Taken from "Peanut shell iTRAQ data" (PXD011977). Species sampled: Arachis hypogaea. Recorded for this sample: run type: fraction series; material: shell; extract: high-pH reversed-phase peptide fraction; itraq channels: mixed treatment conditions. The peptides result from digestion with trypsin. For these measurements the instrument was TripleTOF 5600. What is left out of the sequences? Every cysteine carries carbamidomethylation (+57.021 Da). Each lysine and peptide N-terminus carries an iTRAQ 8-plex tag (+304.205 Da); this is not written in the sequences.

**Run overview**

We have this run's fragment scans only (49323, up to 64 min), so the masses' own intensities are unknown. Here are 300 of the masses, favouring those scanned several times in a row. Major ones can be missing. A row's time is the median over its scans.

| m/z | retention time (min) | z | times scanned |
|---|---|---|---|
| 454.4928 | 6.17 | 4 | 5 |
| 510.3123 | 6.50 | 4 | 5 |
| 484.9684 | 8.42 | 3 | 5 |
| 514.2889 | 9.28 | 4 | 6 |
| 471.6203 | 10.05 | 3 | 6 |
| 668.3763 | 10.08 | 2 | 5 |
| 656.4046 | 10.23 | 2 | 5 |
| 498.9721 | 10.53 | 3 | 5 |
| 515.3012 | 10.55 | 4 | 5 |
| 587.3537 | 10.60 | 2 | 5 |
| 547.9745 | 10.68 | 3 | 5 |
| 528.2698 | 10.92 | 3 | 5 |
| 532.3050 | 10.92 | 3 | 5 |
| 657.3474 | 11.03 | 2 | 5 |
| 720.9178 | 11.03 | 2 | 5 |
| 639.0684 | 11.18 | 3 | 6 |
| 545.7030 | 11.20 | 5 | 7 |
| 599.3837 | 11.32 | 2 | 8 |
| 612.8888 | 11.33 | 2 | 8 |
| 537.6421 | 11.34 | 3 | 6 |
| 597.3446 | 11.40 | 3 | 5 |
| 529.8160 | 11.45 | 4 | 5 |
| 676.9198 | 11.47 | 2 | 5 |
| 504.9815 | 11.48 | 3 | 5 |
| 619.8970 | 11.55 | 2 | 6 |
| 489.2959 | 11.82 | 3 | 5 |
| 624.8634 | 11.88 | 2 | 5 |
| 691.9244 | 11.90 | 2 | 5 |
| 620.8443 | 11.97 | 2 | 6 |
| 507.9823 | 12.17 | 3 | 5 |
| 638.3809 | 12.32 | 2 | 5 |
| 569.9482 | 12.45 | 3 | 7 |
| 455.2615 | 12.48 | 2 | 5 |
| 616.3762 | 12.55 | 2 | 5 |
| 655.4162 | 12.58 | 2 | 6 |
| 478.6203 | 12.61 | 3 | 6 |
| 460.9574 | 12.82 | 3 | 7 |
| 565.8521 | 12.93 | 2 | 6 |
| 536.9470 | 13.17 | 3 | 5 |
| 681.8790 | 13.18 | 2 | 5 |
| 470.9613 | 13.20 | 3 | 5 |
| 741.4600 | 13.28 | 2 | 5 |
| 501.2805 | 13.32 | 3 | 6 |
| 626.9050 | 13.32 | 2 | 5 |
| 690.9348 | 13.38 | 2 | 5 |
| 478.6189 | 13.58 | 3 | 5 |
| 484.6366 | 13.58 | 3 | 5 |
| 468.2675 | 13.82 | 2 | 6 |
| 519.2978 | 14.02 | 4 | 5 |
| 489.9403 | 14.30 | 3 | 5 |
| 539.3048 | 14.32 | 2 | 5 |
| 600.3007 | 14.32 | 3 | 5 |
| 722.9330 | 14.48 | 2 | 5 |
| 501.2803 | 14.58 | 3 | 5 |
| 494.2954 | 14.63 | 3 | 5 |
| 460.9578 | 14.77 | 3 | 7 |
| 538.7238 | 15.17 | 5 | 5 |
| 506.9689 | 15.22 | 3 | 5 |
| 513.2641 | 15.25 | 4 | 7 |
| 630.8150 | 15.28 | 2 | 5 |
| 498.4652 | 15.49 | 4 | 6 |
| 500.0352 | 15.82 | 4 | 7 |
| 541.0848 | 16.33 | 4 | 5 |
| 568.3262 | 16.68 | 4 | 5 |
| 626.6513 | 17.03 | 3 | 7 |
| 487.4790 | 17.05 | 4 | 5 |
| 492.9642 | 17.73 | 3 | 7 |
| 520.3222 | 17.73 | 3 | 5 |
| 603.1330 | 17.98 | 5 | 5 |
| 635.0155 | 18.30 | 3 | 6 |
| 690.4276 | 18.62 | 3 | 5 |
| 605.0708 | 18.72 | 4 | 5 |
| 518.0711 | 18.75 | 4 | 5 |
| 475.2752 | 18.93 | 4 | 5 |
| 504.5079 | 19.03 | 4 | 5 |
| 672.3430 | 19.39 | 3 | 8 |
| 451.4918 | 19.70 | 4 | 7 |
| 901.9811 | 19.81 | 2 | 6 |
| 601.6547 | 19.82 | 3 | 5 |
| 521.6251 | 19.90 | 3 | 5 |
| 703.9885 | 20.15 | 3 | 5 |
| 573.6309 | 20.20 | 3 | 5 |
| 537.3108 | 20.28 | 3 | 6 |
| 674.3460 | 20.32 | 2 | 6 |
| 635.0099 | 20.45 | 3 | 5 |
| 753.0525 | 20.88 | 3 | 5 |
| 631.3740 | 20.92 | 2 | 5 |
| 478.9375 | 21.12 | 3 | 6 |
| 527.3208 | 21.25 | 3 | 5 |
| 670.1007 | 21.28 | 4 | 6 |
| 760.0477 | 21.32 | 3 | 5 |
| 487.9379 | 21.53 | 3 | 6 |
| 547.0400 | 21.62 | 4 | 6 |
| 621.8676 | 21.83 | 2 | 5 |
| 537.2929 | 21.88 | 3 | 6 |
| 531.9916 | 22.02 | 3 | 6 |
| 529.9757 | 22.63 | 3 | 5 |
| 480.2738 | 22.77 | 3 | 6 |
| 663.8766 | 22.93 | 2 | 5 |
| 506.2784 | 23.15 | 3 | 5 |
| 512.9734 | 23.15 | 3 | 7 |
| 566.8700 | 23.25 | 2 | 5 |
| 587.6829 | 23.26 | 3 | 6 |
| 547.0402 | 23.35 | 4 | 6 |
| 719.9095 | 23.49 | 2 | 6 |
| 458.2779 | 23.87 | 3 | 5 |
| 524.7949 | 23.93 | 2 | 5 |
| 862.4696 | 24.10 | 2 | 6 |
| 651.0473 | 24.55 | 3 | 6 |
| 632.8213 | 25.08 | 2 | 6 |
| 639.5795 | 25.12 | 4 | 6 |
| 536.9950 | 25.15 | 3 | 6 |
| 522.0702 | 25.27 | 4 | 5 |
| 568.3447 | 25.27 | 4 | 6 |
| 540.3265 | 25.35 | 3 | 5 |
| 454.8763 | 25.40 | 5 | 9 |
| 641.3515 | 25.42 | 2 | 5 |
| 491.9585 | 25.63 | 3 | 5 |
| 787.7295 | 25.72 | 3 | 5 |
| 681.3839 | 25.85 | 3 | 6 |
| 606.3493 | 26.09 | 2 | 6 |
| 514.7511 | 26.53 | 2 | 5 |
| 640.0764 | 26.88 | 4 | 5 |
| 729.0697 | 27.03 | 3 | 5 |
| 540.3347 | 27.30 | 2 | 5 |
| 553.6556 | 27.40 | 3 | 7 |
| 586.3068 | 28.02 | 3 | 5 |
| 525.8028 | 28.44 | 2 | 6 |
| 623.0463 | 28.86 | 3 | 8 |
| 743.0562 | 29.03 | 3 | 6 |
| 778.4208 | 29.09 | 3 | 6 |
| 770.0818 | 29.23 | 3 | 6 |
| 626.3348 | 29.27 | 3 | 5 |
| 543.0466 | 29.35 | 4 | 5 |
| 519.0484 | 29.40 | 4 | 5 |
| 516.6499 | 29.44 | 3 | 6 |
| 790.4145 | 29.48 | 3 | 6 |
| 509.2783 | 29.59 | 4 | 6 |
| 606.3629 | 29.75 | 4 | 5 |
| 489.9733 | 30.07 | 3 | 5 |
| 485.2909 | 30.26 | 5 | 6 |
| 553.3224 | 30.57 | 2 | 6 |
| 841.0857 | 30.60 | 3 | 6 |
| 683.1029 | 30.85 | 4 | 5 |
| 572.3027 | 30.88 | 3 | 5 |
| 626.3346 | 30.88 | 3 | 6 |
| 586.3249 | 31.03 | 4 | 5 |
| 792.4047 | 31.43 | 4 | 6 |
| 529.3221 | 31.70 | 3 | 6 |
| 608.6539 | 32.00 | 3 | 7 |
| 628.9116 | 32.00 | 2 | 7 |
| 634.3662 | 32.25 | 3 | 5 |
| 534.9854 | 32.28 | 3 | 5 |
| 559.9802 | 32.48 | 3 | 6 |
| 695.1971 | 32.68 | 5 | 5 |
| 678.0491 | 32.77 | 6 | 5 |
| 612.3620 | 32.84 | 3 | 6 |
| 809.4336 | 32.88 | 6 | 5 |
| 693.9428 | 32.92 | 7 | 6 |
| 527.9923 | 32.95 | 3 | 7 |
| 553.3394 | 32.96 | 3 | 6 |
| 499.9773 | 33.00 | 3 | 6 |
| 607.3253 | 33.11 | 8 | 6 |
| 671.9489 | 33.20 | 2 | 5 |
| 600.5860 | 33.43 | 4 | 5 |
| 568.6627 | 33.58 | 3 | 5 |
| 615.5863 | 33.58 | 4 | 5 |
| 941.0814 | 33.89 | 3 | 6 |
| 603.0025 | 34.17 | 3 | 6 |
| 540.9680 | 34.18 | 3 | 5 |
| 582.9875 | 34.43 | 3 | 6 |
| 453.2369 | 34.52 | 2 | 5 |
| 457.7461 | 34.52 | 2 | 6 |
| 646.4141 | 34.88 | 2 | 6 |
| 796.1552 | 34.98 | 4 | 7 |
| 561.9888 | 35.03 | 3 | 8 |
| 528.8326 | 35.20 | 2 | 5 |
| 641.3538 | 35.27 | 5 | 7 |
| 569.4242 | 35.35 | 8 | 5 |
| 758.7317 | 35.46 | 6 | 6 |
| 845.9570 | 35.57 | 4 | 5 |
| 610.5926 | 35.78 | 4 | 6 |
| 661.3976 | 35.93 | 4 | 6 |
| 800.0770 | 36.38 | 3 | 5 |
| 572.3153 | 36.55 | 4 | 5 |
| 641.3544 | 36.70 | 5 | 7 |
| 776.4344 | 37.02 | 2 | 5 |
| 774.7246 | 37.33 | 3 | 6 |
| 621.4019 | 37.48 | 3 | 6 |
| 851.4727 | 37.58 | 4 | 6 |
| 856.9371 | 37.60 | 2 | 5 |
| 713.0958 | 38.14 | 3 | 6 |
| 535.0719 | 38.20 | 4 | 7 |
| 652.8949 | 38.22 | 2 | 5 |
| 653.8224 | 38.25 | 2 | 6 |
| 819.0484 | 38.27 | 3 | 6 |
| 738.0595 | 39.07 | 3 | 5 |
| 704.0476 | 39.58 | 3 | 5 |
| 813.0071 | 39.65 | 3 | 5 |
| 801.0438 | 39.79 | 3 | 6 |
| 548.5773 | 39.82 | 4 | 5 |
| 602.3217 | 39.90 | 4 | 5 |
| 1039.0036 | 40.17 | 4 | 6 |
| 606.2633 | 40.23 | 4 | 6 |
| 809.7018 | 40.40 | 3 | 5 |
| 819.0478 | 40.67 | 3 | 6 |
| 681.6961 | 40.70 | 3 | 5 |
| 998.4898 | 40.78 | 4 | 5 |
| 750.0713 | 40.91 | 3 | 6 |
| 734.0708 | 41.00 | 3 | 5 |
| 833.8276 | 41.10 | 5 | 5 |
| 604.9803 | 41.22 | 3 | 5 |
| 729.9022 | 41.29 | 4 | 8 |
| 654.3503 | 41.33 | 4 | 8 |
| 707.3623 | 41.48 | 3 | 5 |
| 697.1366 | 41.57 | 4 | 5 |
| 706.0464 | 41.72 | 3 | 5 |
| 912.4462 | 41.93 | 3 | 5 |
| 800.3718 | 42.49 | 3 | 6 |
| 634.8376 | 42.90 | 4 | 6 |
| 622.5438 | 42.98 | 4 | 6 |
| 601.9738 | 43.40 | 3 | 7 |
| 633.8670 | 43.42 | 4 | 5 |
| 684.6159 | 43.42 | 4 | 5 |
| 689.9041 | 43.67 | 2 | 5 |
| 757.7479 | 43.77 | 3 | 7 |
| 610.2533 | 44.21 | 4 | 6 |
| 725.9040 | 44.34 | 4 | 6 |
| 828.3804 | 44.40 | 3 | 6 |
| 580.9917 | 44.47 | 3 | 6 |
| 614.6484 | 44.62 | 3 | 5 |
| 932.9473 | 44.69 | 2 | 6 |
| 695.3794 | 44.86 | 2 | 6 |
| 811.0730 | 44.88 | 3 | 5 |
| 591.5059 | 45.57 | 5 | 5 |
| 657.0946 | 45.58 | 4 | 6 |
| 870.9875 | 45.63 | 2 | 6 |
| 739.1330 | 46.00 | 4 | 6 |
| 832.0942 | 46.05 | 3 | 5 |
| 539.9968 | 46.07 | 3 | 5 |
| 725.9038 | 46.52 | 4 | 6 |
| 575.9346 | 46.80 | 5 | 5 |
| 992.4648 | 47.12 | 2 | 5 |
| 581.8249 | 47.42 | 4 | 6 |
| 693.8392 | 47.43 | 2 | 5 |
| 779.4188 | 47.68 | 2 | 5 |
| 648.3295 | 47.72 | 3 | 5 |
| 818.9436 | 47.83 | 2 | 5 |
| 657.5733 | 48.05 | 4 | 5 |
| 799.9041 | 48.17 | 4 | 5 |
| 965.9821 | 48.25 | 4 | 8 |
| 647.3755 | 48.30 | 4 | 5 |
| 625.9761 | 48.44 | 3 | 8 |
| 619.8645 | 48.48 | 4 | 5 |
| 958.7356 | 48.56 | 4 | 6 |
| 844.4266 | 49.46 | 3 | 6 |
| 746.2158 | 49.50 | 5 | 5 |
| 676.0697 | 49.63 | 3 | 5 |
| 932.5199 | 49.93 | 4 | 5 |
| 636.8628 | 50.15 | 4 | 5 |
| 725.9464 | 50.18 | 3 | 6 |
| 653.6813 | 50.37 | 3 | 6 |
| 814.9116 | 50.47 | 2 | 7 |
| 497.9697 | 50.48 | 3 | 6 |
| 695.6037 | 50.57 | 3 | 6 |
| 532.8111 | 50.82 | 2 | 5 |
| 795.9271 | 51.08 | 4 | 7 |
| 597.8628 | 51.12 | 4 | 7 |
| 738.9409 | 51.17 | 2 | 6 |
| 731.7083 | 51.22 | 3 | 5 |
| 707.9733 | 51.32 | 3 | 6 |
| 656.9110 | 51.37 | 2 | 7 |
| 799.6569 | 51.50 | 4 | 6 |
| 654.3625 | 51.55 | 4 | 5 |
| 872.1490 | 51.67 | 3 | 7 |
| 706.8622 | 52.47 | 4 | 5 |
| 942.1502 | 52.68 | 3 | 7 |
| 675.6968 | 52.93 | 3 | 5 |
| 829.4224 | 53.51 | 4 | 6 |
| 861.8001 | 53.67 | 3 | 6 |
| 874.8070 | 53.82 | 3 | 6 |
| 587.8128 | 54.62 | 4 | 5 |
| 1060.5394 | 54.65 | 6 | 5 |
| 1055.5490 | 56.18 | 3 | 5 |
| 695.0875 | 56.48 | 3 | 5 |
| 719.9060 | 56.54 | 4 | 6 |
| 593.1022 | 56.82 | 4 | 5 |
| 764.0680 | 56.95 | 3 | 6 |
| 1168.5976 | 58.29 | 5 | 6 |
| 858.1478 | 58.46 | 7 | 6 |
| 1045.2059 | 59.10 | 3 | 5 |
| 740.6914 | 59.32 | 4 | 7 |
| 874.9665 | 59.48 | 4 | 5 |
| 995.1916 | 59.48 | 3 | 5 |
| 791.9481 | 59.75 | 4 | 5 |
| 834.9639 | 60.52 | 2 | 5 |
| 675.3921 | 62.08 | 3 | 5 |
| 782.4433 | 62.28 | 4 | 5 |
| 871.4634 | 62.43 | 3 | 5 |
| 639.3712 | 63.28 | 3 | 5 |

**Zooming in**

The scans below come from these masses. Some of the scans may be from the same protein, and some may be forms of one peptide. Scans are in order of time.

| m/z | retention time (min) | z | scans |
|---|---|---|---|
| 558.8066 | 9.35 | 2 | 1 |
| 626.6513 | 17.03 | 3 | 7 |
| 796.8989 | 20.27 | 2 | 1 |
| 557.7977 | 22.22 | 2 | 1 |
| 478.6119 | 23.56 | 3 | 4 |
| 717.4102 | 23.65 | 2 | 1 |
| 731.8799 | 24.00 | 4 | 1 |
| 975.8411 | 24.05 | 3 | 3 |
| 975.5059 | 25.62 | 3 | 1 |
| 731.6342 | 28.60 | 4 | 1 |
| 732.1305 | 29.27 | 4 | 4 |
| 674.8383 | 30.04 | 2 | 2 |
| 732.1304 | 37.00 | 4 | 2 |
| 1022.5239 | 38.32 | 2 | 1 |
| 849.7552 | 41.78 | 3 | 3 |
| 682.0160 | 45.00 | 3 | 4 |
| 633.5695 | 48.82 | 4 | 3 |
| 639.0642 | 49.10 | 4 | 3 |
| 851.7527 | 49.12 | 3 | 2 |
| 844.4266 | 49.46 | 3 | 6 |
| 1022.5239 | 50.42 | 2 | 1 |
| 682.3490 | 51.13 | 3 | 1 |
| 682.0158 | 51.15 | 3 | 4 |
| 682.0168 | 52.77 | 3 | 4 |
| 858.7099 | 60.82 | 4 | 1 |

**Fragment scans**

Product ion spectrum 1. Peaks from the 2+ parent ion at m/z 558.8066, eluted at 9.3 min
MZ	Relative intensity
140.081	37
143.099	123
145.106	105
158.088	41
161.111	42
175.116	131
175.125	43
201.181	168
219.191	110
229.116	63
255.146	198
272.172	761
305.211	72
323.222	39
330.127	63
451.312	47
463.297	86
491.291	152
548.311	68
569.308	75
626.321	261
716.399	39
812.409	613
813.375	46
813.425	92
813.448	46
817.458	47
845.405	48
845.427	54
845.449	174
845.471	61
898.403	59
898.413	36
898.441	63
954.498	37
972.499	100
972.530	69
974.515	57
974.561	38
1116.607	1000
Peptide call: WGPAEPR
Confidence in the match: 99%
Marked peaks:
- y1, 175.12
- y2-NH3, 255.15
- y2, 272.17
- cleaved tag, 305.21
- a1, 463.30
- b1, 491.29
- b2, 548.31
- y5, 569.31
- y6, 626.32
- b4, 716.40
- b5, 845.45
- precursor, 1116.61

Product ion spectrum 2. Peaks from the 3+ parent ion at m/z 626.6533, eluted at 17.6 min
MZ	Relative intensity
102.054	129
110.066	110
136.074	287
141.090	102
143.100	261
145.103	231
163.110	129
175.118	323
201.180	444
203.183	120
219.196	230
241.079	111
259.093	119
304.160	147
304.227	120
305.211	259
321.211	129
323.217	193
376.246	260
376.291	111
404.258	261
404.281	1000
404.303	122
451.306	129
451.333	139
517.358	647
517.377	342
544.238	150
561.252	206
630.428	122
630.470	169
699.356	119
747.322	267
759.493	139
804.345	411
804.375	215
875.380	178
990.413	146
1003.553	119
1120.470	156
Peptide call: VLLEEN[Deamidated]AGGEQEER
Confidence in the match: 98%
Marked peaks:
- Imm-E, 102.05
- y1, 175.12
- EE-H2O internal, 241.08
- EE internal, 259.09
- y2, 304.16
- cleaved tag, 305.21
- b1, 404.28
- b2, 517.36
- y4-NH3, 544.24
- y4, 561.25
- y6, 747.32
- b4, 759.49
- y7, 804.35
- y8, 875.38
- y9, 990.41
- b6, 1003.55

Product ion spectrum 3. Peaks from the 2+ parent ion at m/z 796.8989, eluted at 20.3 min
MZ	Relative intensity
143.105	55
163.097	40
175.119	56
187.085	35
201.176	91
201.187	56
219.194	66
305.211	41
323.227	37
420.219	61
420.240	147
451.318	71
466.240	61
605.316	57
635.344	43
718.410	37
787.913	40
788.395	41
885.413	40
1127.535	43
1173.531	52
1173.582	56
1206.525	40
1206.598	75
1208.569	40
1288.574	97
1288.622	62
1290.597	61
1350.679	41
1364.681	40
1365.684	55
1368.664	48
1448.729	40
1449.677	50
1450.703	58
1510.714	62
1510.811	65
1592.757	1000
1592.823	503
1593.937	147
Peptide call: DQSSYLQ[Deamidated]GFSR
Confidence in the match: 50%
Other possibilities: something else [50%]
Marked peaks:
- y1, 175.12
- cleaved tag, 305.21
- b1, 420.24
- y4, 466.24
- precursor-NH3^2+, 788.40
- b5, 885.41
- b7, 1127.54
- y10, 1173.53

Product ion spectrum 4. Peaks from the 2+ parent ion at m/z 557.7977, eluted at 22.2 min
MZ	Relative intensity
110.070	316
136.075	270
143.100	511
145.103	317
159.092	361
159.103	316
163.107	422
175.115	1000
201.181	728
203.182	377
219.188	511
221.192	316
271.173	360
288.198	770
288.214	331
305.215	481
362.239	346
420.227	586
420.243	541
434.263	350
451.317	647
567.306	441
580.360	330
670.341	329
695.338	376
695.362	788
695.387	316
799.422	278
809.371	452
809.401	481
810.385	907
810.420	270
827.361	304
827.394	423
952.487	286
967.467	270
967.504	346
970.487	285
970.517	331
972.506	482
Peptide call: none found

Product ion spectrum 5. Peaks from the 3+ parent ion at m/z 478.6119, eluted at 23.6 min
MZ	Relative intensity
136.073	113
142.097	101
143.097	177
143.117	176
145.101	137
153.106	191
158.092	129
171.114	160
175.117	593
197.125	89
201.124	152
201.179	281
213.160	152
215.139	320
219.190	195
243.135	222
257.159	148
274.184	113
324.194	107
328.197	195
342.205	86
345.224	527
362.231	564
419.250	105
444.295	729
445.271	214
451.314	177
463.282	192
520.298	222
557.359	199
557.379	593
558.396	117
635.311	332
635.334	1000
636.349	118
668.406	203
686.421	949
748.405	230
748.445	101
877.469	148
Peptide call: GTGN[Deamidated]LELVAVR
Confidence in the match: 99%
Marked peaks:
- VA-CO internal, 143.12
- y1-NH3, 158.09
- VA internal, 171.11
- y1, 175.12
- LV internal, 213.16
- LE-CO internal, 215.14
- LE internal, 243.14
- y2-NH3, 257.16
- y2, 274.18
- y3-NH3, 328.20
- y3, 345.22
- b1, 362.23
- y4, 444.30
- b2-H2O, 445.27
- b2, 463.28
- b3, 520.30
- y5, 557.38
- b4, 635.33
- y6-H2O, 668.41
- y6, 686.42
- b5, 748.41
- b6, 877.47

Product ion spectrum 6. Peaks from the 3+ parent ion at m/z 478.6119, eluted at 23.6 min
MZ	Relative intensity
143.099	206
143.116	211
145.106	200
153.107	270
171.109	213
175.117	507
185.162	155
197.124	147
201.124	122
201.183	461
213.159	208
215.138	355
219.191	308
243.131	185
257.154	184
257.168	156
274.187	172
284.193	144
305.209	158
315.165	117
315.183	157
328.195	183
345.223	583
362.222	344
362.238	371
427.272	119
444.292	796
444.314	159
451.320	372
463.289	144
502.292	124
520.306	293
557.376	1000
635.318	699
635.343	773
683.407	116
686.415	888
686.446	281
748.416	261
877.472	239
The same precursor as scan 5 and at about the same time. The peaks in common include that scan's b5, b6, y1, y2, y3, y4, y5 and y6.
Peptide call: GTGN[Deamidated]LELVAVR
Confidence in the match: 99%
Marked peaks:
- y1, 175.12
- LV internal, 213.16
- LE-CO internal, 215.14
- LE internal, 243.13
- y2, 274.19
- y3-NH3, 328.20
- y3, 345.22
- b1, 362.24
- y4-NH3, 427.27
- y4, 444.29
- b2, 463.29
- b3-H2O, 502.29
- b3, 520.31
- y5, 557.38
- b4, 635.32
- y6, 686.42
- b5, 748.42
- b6, 877.47

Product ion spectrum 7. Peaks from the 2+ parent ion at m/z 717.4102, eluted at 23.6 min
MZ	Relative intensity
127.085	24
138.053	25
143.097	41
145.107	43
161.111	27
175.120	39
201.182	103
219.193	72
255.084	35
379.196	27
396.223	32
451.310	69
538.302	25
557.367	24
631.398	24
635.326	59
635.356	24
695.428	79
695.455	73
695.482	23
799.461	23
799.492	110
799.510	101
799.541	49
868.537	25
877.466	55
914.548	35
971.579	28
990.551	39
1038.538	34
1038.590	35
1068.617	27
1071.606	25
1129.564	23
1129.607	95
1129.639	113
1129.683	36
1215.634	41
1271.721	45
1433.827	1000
The same neutral mass as scan 5, at another charge and at about the same time. Shared peaks include that scan's b4, b6, y1 and y5.
Peptide call: GTGN[Deamidated]LELVAVR
Confidence in the match: 55%
Other possibilities: something else [45%]
Marked peaks:
- y1, 175.12
- y5, 557.37
- b4, 635.33
- y7, 799.51
- b6, 877.47
- y8, 914.55
- y9, 971.58
- b7, 990.55
- b8-H2O, 1071.61

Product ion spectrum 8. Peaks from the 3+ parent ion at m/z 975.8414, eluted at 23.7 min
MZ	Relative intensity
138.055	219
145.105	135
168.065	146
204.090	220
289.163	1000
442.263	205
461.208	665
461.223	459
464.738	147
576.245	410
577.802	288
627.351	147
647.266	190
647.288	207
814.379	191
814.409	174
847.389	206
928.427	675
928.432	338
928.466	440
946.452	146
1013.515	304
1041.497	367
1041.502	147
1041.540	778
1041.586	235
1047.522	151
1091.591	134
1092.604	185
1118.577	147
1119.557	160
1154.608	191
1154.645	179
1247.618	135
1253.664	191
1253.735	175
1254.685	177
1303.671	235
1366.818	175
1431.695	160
Peptide call: HADADNILVIQQGQATVTVAN[Deamidated]GN[Deamidated]NR
Confidence in the match: 95%
Marked peaks:
- y2, 289.16
- b1, 442.26
- y4, 461.21
- y5, 576.25
- b8^2+, 577.80
- b9^2+, 627.35
- y6, 647.27
- b5, 814.41
- y8, 847.39
- b6, 928.43
- y9, 946.45
- b7, 1041.54
- y10, 1047.52
- b8, 1154.61
- b9, 1253.66
- y14, 1431.70

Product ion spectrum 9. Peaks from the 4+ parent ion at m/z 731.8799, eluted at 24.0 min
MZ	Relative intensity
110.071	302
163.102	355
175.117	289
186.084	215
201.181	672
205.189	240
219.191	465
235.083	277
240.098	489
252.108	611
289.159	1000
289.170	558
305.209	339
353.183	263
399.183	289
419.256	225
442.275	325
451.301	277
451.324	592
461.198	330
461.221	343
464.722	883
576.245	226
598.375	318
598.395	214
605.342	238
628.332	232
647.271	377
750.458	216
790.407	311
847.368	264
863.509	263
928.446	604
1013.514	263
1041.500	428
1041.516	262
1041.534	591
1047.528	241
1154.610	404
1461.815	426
Peptide call: HADADNILVIQQGQATVTVANGN[Deamidated]NR
Confidence in the match: 45%
Other possibilities: HADADNILVIQQGQATVTVAN[Deamidated]GNNR [20%]; something else [35%]
Marked peaks (first sequence):
- Imm-H, 110.07
- y1, 175.12
- y2, 289.16
- b1, 442.28
- b6^2+, 464.72
- b3, 628.33
- b6, 928.45
- b7, 1041.53
- b8, 1154.61

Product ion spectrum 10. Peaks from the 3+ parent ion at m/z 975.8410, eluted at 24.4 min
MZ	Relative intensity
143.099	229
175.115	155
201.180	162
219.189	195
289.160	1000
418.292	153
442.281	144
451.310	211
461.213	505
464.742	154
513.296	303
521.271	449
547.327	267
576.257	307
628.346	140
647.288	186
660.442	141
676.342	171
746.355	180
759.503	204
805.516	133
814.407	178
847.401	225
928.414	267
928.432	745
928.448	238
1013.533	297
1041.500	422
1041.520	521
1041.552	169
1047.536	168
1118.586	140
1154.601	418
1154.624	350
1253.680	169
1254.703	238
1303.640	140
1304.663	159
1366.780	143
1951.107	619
The same precursor as scan 8. Shared peaks include scan 8's b5, b6, b7, b8, b9, y2, y4 and y8.
Peptide call: HADADNILVIQQGQATVTVAN[Deamidated]GN[Deamidated]NR
Confidence in the match: 95%
Marked peaks:
- y2, 289.16
- b1, 442.28
- y4, 461.21
- b7^2+, 521.27
- b3, 628.35
- y6, 647.29
- y7, 746.36
- b5, 814.41
- y8, 847.40
- b6, 928.45
- a7, 1013.53
- b7, 1041.52
- y20-H2O^2+, 1047.54
- b8, 1154.60
- b9, 1253.68
- y13, 1303.64
- b10, 1366.78

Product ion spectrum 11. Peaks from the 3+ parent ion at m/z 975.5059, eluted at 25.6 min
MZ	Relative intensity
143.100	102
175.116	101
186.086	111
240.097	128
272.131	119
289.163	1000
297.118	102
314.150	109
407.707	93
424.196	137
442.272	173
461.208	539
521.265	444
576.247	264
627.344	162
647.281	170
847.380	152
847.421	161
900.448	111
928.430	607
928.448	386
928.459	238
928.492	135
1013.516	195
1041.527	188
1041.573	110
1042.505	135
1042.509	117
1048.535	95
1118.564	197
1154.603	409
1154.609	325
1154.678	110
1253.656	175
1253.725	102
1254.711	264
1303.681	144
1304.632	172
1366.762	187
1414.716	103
Relative to scan 10, the neutral mass is about 1.01 Da lighter. Shared peaks include scan 10's b6, b7, b7^2+, b8, b9, b10, y2 and y4.
Peptide call: HADADNILVIQQGQATVTVANGN[Deamidated]NR
Confidence in the match: 85%
Other possibilities: something else [15%]
Marked peaks:
- y1, 175.12
- QG internal, 186.09
- y2-NH3, 272.13
- y2, 289.16
- b5^2+, 407.71
- b1, 442.27
- y4, 461.21
- b7^2+, 521.27
- b9^2+, 627.34
- a6, 900.45
- b6, 928.45
- b7, 1041.53
- b8, 1154.61
- b9, 1253.66
- b10, 1366.76

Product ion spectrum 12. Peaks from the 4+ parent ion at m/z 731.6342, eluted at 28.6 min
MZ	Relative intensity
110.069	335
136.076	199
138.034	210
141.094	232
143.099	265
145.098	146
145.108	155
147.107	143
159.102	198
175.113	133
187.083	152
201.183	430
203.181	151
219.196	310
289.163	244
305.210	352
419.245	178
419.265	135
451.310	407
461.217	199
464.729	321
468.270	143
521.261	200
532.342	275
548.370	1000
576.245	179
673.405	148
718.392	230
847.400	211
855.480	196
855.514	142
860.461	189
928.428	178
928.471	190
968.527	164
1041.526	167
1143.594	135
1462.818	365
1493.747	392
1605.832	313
Peptide call: NLWHLSHEGDILEDPANEPK selected as M+1
Confidence in the match: 85%
Other possibilities: something else [15%]
Marked peaks:
- Imm-H, 110.07
- b2, 532.34
- y2, 548.37
- b4, 855.48
- b12^2+, 860.46
- b10, 1493.75

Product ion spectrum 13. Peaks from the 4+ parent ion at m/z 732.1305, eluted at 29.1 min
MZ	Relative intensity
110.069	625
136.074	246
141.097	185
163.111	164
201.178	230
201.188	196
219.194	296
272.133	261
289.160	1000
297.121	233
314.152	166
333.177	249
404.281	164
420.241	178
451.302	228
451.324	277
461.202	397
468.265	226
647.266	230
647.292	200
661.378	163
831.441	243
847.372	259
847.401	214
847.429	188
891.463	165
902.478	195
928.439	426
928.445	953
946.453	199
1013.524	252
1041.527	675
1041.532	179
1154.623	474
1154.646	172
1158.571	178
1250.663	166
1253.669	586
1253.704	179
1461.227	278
Same neutral mass as scan 10, at another charge, but 5 min later. Shared peaks include that scan's b6, b7, b8, b9, y2, y4 and y8.
Peptide call: HADADNILVIQQGQATVTVAN[Deamidated]GN[Deamidated]NR
Confidence in the match: 90%
Marked peaks:
- Imm-H, 110.07
- y2-NH3, 272.13
- y2, 289.16
- y4, 461.20
- y6, 647.27
- b13-H2O^2+, 831.44
- y8, 847.40
- b6, 928.45
- y9, 946.45
- a7, 1013.52
- b7, 1041.53
- b8, 1154.62
- b9, 1253.67

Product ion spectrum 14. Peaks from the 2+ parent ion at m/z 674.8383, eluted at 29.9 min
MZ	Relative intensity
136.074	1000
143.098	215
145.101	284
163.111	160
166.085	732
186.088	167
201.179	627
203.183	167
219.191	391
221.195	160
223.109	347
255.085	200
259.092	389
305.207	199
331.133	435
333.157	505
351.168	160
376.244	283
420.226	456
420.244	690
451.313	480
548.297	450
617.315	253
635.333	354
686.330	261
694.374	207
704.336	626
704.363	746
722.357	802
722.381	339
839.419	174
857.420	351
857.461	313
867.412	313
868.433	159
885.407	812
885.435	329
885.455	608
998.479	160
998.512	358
Peptide call: DQSSYLQGF
Confidence in the match: 99%
Marked peaks:
- Imm-Y, 136.07
- y1, 166.09
- QG internal, 186.09
- y2, 223.11
- y3-H2O, 333.16
- y3, 351.17
- b1, 420.24
- b2, 548.30
- b3-H2O, 617.32
- b3, 635.33
- a4, 694.37
- b4-H2O, 704.36
- b4, 722.36
- b5-H2O, 867.41
- b5, 885.44
- b6, 998.51

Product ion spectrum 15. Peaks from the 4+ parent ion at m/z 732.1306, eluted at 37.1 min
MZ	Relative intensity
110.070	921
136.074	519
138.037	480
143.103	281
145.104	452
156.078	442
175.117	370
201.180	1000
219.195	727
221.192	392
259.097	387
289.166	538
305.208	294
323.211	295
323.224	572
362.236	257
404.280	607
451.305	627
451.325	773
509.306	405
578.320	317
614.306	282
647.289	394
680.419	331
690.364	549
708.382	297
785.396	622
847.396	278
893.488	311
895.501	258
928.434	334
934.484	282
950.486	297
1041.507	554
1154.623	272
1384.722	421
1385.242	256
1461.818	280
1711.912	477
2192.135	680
Peptide call: HADADNILVIQQGQATVTVAN[Deamidated]GN[Deamidated]NR
Confidence in the match: 35%
Other possibilities: HADADNILVIQQGQATVTVAN[Deamidated]GNN[Deamidated]R [5%]; something else [60%]
Marked peaks (first sequence):
- Imm-H, 110.07
- y1, 175.12
- y2, 289.17
- y8, 847.40
- b6, 928.43
- y18-NH3^2+, 934.48
- b7, 1041.51
- b8, 1154.62

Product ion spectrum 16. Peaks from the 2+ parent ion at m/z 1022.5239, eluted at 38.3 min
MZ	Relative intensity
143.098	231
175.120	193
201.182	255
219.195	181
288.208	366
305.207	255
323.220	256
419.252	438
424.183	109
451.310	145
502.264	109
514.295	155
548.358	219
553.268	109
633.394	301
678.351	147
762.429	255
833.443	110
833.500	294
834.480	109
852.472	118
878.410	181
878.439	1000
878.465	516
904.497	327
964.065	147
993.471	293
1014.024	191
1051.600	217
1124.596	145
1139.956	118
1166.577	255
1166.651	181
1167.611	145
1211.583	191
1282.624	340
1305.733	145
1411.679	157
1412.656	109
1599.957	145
Peptide call: NTLEAAFN[Deamidated]AEFNEIR
Confidence in the match: 99%
Marked peaks:
- y1, 175.12
- y2, 288.21
- b1, 419.25
- b3, 633.39
- y5, 678.35
- b4, 762.43
- y7, 878.44
- b6, 904.50
- y8, 993.47
- precursor-NH3^2+, 1014.02
- b8, 1166.58
- y10, 1211.58
- y11, 1282.62

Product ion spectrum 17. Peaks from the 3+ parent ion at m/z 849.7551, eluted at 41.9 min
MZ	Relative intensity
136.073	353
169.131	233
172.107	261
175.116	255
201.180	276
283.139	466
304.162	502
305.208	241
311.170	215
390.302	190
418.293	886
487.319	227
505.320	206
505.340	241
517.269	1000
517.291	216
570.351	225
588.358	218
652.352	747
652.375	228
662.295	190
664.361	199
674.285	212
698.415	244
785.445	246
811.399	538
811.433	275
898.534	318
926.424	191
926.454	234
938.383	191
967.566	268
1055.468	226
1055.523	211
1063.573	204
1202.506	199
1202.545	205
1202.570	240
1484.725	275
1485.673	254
Peptide call: ISM[Oxidation]PVNTPGQFEDFFPASSR
Confidence in the match: 99%
Marked peaks:
- y1, 175.12
- PGQ internal, 283.14
- cleaved tag, 305.21
- PVN internal, 311.17
- a1, 390.30
- b1, 418.29
- b2-H2O, 487.32
- b2, 505.32
- y5, 517.27
- b3-CH4SO, 588.36
- b3, 652.38
- y7, 811.40
- y8, 926.42
- y9, 1055.47
- b7, 1063.57
- y10, 1202.55

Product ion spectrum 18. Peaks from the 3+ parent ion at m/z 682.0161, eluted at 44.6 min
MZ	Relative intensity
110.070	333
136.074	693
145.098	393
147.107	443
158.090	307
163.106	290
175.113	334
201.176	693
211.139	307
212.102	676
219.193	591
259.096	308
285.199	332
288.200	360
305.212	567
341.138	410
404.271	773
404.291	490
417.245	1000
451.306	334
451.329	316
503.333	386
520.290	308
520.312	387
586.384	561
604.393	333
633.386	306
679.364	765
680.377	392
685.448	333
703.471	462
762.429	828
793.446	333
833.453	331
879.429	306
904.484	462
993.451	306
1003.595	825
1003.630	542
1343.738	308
The same neutral mass as scan 16, in a different charge state, but 6 min later. A modification may sit on another residue here, which would move the fragments between the two sites. Recurring here: that scan's b3, b4, y2 and y8.
Peptide call: NTLEAAFNAEFN[Deamidated]EIR
Confidence in the match: 95%
Marked peaks:
- y1-NH3, 158.09
- y2, 288.20
- cleaved tag, 305.21
- y3, 417.25
- b2, 520.31
- b3, 633.39
- b4, 762.43
- b5, 833.45
- y7, 879.43
- y8, 993.45

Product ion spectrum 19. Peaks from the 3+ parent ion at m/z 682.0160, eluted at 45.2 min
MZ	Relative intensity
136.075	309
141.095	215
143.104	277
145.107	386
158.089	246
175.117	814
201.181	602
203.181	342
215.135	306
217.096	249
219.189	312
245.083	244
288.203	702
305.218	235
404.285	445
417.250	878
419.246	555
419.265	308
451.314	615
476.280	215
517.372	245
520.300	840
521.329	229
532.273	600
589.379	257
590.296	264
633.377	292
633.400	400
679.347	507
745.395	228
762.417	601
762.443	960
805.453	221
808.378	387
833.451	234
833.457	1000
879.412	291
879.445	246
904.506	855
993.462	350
The same precursor as scan 18. Recurring here: scan 18's b2, b3, b4, b5, y2, y3, y7 and y8.
Peptide call: NTLEAAFNAEFN[Deamidated]EIR
Confidence in the match: 98%
Marked peaks:
- y1-NH3, 158.09
- y1, 175.12
- y2, 288.20
- y3, 417.25
- b2, 520.30
- y4, 532.27
- b3, 633.38
- y5, 679.35
- b4-NH3, 745.40
- b4, 762.44
- y6, 808.38
- b5, 833.46
- y7, 879.41
- b6, 904.51
- y8, 993.46

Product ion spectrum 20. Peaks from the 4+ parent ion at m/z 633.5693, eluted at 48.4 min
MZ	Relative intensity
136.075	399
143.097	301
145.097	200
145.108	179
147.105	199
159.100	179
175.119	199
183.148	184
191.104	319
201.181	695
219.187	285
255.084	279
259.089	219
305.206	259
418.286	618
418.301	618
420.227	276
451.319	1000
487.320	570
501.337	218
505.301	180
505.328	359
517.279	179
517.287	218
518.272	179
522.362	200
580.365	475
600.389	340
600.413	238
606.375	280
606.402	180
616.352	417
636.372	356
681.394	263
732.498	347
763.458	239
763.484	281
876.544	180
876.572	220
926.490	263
Against scan 17, this peptide measures about 16.00 Da lighter. Shared peaks include scan 17's b1, b2, y1 and y5. Moved by the same mass: scan 17's b3 to 636.37.
Peptide call: ISMPVNTPGQFEDFFPASSR
Confidence in the match: 90%
Marked peaks:
- y1, 175.12
- b1, 418.30
- y4, 420.23
- b2-H2O, 487.32
- b2, 505.33
- y5, 517.28
- b3, 636.37

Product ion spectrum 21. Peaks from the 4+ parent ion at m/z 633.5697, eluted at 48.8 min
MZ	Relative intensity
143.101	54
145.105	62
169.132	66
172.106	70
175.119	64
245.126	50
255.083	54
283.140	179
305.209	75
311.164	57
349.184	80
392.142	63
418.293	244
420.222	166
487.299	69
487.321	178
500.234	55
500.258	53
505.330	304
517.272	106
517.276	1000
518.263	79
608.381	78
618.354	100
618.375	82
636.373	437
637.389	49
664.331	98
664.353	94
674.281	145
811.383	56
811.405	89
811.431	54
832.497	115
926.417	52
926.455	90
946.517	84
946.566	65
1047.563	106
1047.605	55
The same precursor as scan 20 and at about the same time. Recurring here: that scan's b1, b2, b3, y1, y4 and y5.
Peptide call: ISMPVNTPGQFEDFFPASSR
Confidence in the match: 99%
Marked peaks:
- y1, 175.12
- y2-NH3, 245.13
- PGQ internal, 283.14
- y3, 349.18
- FED internal, 392.14
- b1, 418.29
- y4, 420.22
- b2-H2O, 487.32
- b2, 505.33
- y5, 517.27
- a3, 608.38
- b3-H2O, 618.35
- b3, 636.37
- y6, 664.33
- PGQFED internal, 674.28
- y7, 811.41
- b5, 832.50
- y8, 926.46
- b6, 946.52
- b7, 1047.56

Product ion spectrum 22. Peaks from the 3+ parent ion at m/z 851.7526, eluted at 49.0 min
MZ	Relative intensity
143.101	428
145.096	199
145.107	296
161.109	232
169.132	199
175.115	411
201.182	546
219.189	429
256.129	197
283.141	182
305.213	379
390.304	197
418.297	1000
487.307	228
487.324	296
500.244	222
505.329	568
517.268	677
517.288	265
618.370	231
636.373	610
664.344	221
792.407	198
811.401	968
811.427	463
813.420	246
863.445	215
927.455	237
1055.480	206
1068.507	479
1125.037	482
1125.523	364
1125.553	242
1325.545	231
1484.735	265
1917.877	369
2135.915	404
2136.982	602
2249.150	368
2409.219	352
Peptide call: ISMPVNTPGQFEDFFPASSR + a sodium ion in place of a proton (+21.982 Da) (site open)
Confidence in the match: 40%
Other possibilities: something else [60%]
Marked peaks:
- y1, 175.12
- TPG internal, 256.13
- PGQ internal, 283.14
- cleaved tag, 305.21
- a1, 390.30
- b1, 418.30
- b2-H2O, 487.32
- y5-NH3, 500.24
- b2, 505.33
- y5, 517.27
- b3-H2O, 618.37
- b3, 636.37
- y6, 664.34
- y7, 811.40
- y17, 1917.88
- y19, 2135.92

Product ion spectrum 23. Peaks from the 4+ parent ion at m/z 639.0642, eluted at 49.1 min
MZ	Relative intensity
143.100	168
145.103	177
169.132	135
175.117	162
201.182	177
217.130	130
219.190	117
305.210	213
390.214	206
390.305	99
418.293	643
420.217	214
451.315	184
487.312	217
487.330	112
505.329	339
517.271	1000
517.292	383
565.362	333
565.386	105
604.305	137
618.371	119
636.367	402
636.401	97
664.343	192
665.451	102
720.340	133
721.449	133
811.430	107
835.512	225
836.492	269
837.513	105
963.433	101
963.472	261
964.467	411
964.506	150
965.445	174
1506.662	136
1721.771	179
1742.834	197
Against scan 21, the neutral mass is about 21.98 Da heavier. The peaks in common include that scan's b1, b2, b3, y1, y4, y5 and y6.
Peptide call: ISMPVNTPGQFEDFFPASSR + a sodium ion in place of a proton (+21.982 Da) (site open)
Confidence in the match: 90%
Marked peaks:
- y1, 175.12
- cleaved tag, 305.21
- a1, 390.31
- b1, 418.29
- y4, 420.22
- b2-H2O, 487.31
- b2, 505.33
- y5, 517.27
- b3, 636.37
- y6, 664.34
- y13, 1506.66
- y15, 1721.77
- b13, 1742.83

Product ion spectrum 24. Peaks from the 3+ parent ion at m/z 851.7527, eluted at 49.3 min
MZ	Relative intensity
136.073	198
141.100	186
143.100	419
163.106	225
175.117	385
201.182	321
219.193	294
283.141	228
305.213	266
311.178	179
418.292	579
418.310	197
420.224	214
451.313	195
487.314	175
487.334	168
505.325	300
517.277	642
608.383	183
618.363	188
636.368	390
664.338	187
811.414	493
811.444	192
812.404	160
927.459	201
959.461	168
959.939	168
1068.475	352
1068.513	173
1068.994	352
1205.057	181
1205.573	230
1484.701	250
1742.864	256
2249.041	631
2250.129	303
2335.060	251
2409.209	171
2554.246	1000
Peptide call: ISMPVNTPGQFEDFFPASSR + a sodium ion in place of a proton (+21.982 Da) (site open)
Confidence in the match: 40%
Other possibilities: something else [60%]
Marked peaks:
- y1, 175.12
- PGQ internal, 283.14
- cleaved tag, 305.21
- b1, 418.29
- y4, 420.22
- b2-H2O, 487.31
- b2, 505.33
- y5, 517.28
- a3, 608.38
- b3-H2O, 618.36
- b3, 636.37
- y6, 664.34
- y7, 811.41
- y19^2+, 1068.48
- b13, 1742.86

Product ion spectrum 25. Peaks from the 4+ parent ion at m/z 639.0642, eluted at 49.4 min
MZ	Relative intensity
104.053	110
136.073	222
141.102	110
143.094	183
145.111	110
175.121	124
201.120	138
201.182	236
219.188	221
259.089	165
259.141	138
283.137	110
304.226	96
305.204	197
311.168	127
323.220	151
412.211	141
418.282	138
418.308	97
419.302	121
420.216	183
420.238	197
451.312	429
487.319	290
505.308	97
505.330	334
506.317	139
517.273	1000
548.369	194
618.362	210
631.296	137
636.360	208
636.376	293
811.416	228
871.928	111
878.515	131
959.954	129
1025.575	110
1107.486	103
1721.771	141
Peptide call: ISMPVNTPGQFEDFFPASSR with a sodium ion in place of a proton (+21.982 Da) (unlocalised)
Confidence in the match: 40%
Other possibilities: something else [60%]
Marked peaks:
- Imm-M, 104.05
- y1, 175.12
- y5^2+, 259.14
- y4, 420.22
- b2-H2O, 487.32
- b2, 505.33
- y5, 517.27
- b3-H2O, 618.36
- b3, 636.38
- y7, 811.42
- y15, 1721.77

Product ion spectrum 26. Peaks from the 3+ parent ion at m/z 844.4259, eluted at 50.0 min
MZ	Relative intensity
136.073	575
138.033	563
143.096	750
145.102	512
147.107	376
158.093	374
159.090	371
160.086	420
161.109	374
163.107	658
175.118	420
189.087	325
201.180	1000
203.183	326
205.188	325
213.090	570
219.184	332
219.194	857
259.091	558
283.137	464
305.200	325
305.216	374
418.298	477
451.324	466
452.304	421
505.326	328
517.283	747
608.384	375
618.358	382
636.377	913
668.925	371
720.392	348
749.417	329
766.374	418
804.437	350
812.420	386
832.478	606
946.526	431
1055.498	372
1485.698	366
Same neutral mass as scan 21, in a different charge state. Recurring here: scan 21's b1, b2, b3, b5, b6 and y1.
Peptide call: ISMPVNTPGQFEDFFPASSR
Confidence in the match: 90%
Marked peaks:
- y1-NH3, 158.09
- y1, 175.12
- PGQ internal, 283.14
- b1, 418.30
- b2, 505.33
- a3, 608.38
- b3-H2O, 618.36
- b3, 636.38
- b5, 832.48
- b6, 946.53
- y9, 1055.50

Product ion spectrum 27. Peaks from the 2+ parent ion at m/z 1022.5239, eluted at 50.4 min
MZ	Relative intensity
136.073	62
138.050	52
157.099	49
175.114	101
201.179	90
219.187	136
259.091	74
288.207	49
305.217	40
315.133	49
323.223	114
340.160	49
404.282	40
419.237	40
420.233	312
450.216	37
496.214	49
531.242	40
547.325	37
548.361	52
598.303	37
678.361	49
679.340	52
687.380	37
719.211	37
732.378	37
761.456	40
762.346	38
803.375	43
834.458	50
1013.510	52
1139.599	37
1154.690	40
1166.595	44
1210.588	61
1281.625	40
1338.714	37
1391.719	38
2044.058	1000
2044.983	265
The same precursor as scan 16, but 12 min later. A modification may sit on another residue here, which would move the fragments between the two sites. The peaks in common include that scan's b8, y2 and y5.
Peptide call: N[Deamidated]TLEAAFNAEFNEIR
Confidence in the match: 80%
Other possibilities: something else [20%]
Marked peaks:
- y2, 288.21
- b1, 420.23
- y5, 678.36
- b5, 834.46
- precursor-H2O^2+, 1013.51
- b8, 1166.60
- y10, 1210.59
- y11, 1281.63

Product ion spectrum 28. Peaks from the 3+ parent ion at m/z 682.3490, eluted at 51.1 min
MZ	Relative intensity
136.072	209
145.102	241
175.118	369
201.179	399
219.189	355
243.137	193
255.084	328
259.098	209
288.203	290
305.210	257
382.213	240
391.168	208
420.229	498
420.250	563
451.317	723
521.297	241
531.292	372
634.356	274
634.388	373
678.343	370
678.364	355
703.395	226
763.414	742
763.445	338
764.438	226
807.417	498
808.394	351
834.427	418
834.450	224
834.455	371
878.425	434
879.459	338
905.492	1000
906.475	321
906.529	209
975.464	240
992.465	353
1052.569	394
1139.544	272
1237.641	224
Peptide call: N[Deamidated]TLEAAFNAEFNEIR selected as M+1
Confidence in the match: 90%
Marked peaks:
- y1, 175.12
- y2, 288.20
- b2, 521.30
- y4, 531.29
- y5, 678.36
- b4, 763.41
- b5, 834.45
- y7, 878.43
- b6, 905.49
- y8-NH3, 975.46
- y8, 992.47
- b7, 1052.57
- y9, 1139.54
- b9, 1237.64

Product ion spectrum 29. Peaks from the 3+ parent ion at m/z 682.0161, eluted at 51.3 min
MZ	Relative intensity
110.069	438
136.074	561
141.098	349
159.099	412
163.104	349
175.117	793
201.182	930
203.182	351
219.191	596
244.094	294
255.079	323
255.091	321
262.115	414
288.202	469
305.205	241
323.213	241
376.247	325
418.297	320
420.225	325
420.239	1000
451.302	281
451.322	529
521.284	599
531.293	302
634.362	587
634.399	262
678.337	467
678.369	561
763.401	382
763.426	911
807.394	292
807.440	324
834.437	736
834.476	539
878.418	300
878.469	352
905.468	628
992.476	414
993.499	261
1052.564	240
Peptide call: N[Deamidated]TLEAAFNAEFNEIR
Confidence in the match: 99%
Marked peaks:
- y1, 175.12
- y2, 288.20
- b1, 420.24
- b2, 521.28
- y4, 531.29
- b3, 634.36
- y5, 678.37
- b4, 763.43
- y6, 807.39
- b5, 834.44
- y8, 992.48
- b7, 1052.56

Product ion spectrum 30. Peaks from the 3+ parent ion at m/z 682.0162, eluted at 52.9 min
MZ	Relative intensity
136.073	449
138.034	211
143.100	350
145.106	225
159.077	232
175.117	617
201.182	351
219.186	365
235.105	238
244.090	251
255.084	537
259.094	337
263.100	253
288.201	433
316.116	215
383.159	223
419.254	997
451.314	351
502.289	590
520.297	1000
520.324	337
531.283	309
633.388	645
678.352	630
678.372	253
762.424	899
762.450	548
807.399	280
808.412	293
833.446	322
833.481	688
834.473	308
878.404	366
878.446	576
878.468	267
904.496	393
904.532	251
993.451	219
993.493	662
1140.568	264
The same precursor as scan 18, but 8 min later. A modification may sit on another residue here, which would move the fragments between the two sites. Shared peaks include scan 18's b3, b4, y2 and y8.
Peptide call: NTLEAAFN[Deamidated]AEFNEIR
Confidence in the match: 95%
Marked peaks:
- y1, 175.12
- FN[Deamidated]-CO internal, 235.11
- NE internal, 244.09
- FN[Deamidated] internal, 263.10
- y2, 288.20
- b1, 419.25
- b2-H2O, 502.29
- b2, 520.30
- y4, 531.28
- b3, 633.39
- y5, 678.35
- b4, 762.42
- y6, 807.40
- b5, 833.48
- y7, 878.45
- b6, 904.50
- y8, 993.45

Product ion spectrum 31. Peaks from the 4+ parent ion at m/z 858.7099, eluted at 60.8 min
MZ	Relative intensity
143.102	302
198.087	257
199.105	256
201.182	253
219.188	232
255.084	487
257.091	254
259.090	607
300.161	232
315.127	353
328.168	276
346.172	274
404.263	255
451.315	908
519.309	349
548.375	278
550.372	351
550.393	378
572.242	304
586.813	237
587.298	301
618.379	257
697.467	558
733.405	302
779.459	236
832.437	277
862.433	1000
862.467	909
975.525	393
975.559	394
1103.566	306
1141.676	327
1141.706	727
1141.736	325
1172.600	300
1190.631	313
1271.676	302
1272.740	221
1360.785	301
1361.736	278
Peptide call: VDVDELQSVAQDWAVEAMPTFVFVK
Confidence in the match: 90%
Marked peaks:
- y1, 451.32
- b2, 519.31
- y2, 550.39
- b3, 618.38
- y3, 697.47
- b4, 733.41
- b5, 862.43
- b6, 975.53
- y7, 1141.71
- b8-H2O, 1172.60
- b8, 1190.63
- b9-H2O, 1271.68
- y8, 1272.74

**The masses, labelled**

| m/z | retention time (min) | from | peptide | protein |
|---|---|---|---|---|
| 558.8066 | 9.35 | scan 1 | WGPAEPR | Allergen Ara h 1, clone P17 (P43237) |
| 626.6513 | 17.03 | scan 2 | VLLEEN[Deamidated]AGGEQEER | Allergen Ara h 1, clone P17 (P43237) |
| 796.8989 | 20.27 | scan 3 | DQSSYLQ[Deamidated]GFSR (only a guess) | Allergen Ara h 1, clone P17 (P43237), if the peptide is right |
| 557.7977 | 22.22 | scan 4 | not assigned | - |
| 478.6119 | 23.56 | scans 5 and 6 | GTGN[Deamidated]LELVAVR | Allergen Ara h 1, clone P17 (P43237) |
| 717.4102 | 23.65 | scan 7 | GTGN[Deamidated]LELVAVR (uncertain) | Allergen Ara h 1, clone P17 (P43237), if the peptide is right |
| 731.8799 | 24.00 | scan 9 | HADADNILVIQQGQATVTVANGN[Deamidated]NR (only a guess) | Allergen Ara h 1, clone P17 (P43237), if the peptide is right |
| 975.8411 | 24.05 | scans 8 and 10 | HADADNILVIQQGQATVTVAN[Deamidated]GN[Deamidated]NR | Allergen Ara h 1, clone P17 (P43237) |
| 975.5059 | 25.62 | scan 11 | HADADNILVIQQGQATVTVANGN[Deamidated]NR | Allergen Ara h 1, clone P17 (P43237) |
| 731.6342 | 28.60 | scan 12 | NLWHLSHEGDILEDPANEPK selected as M+1 | argininosuccinate synthase (A0A444ZK96) |
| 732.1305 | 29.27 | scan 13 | HADADNILVIQQGQATVTVAN[Deamidated]GN[Deamidated]NR | Allergen Ara h 1, clone P17 (P43237) |
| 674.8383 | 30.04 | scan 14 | DQSSYLQGF | Allergen Ara h 1, clone P17 (P43237) |
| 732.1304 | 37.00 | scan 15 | HADADNILVIQQGQATVTVAN[Deamidated]GN[Deamidated]NR (only a guess) | Allergen Ara h 1, clone P17 (P43237), if the peptide is right |
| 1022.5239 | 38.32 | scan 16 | NTLEAAFN[Deamidated]AEFNEIR | Allergen Ara h 1, clone P17 (P43237) |
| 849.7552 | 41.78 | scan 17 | ISM[Oxidation]PVNTPGQFEDFFPASSR | Allergen Ara h 1, clone P17 (P43237) |
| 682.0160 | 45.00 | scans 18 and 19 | NTLEAAFNAEFN[Deamidated]EIR | Allergen Ara h 1, clone P17 (P43237) |
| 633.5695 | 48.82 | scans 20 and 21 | ISMPVNTPGQFEDFFPASSR | Allergen Ara h 1, clone P17 (P43237) |
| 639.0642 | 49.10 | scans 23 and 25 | ISMPVNTPGQFEDFFPASSR plus a sodium ion in place of a proton (+21.982 Da), site not determined | Allergen Ara h 1, clone P17 (P43237) |
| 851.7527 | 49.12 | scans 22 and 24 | ISMPVNTPGQFEDFFPASSR + a sodium ion in place of a proton (+21.982 Da) (site open) (only a guess) | Allergen Ara h 1, clone P17 (P43237), if the peptide is right |
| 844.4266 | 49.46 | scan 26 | ISMPVNTPGQFEDFFPASSR | Allergen Ara h 1, clone P17 (P43237) |
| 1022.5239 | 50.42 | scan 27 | N[Deamidated]TLEAAFNAEFNEIR (uncertain) | Allergen Ara h 1, clone P17 (P43237), if the peptide is right |
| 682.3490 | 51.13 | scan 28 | N[Deamidated]TLEAAFNAEFNEIR selected as M+1 | Allergen Ara h 1, clone P17 (P43237) |
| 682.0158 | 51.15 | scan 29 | N[Deamidated]TLEAAFNAEFNEIR | Allergen Ara h 1, clone P17 (P43237) |
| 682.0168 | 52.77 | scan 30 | NTLEAAFN[Deamidated]AEFNEIR | Allergen Ara h 1, clone P17 (P43237) |
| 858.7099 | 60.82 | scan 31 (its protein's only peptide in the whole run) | VDVDELQSVAQDWAVEAMPTFVFVK | Thioredoxin domain-containing protein (A0A444WRB8) (rests on one peptide) |

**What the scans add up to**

- Scans 1, 2, 5, 6, 8, 10, 11, 13, 14, 16, 17, 18, 19, 20, 21, 23, 26, 28, 29 and 30: 7 peptides of Allergen Ara h 1, clone P17 (P43237). These scans cover residues 109-115, 223-247, 282-310, 313-327, 329-342 and 453-463 of its 614 residues. Scans 3, 7, 9, 15, 22, 24, 25 and 27 may belong here too.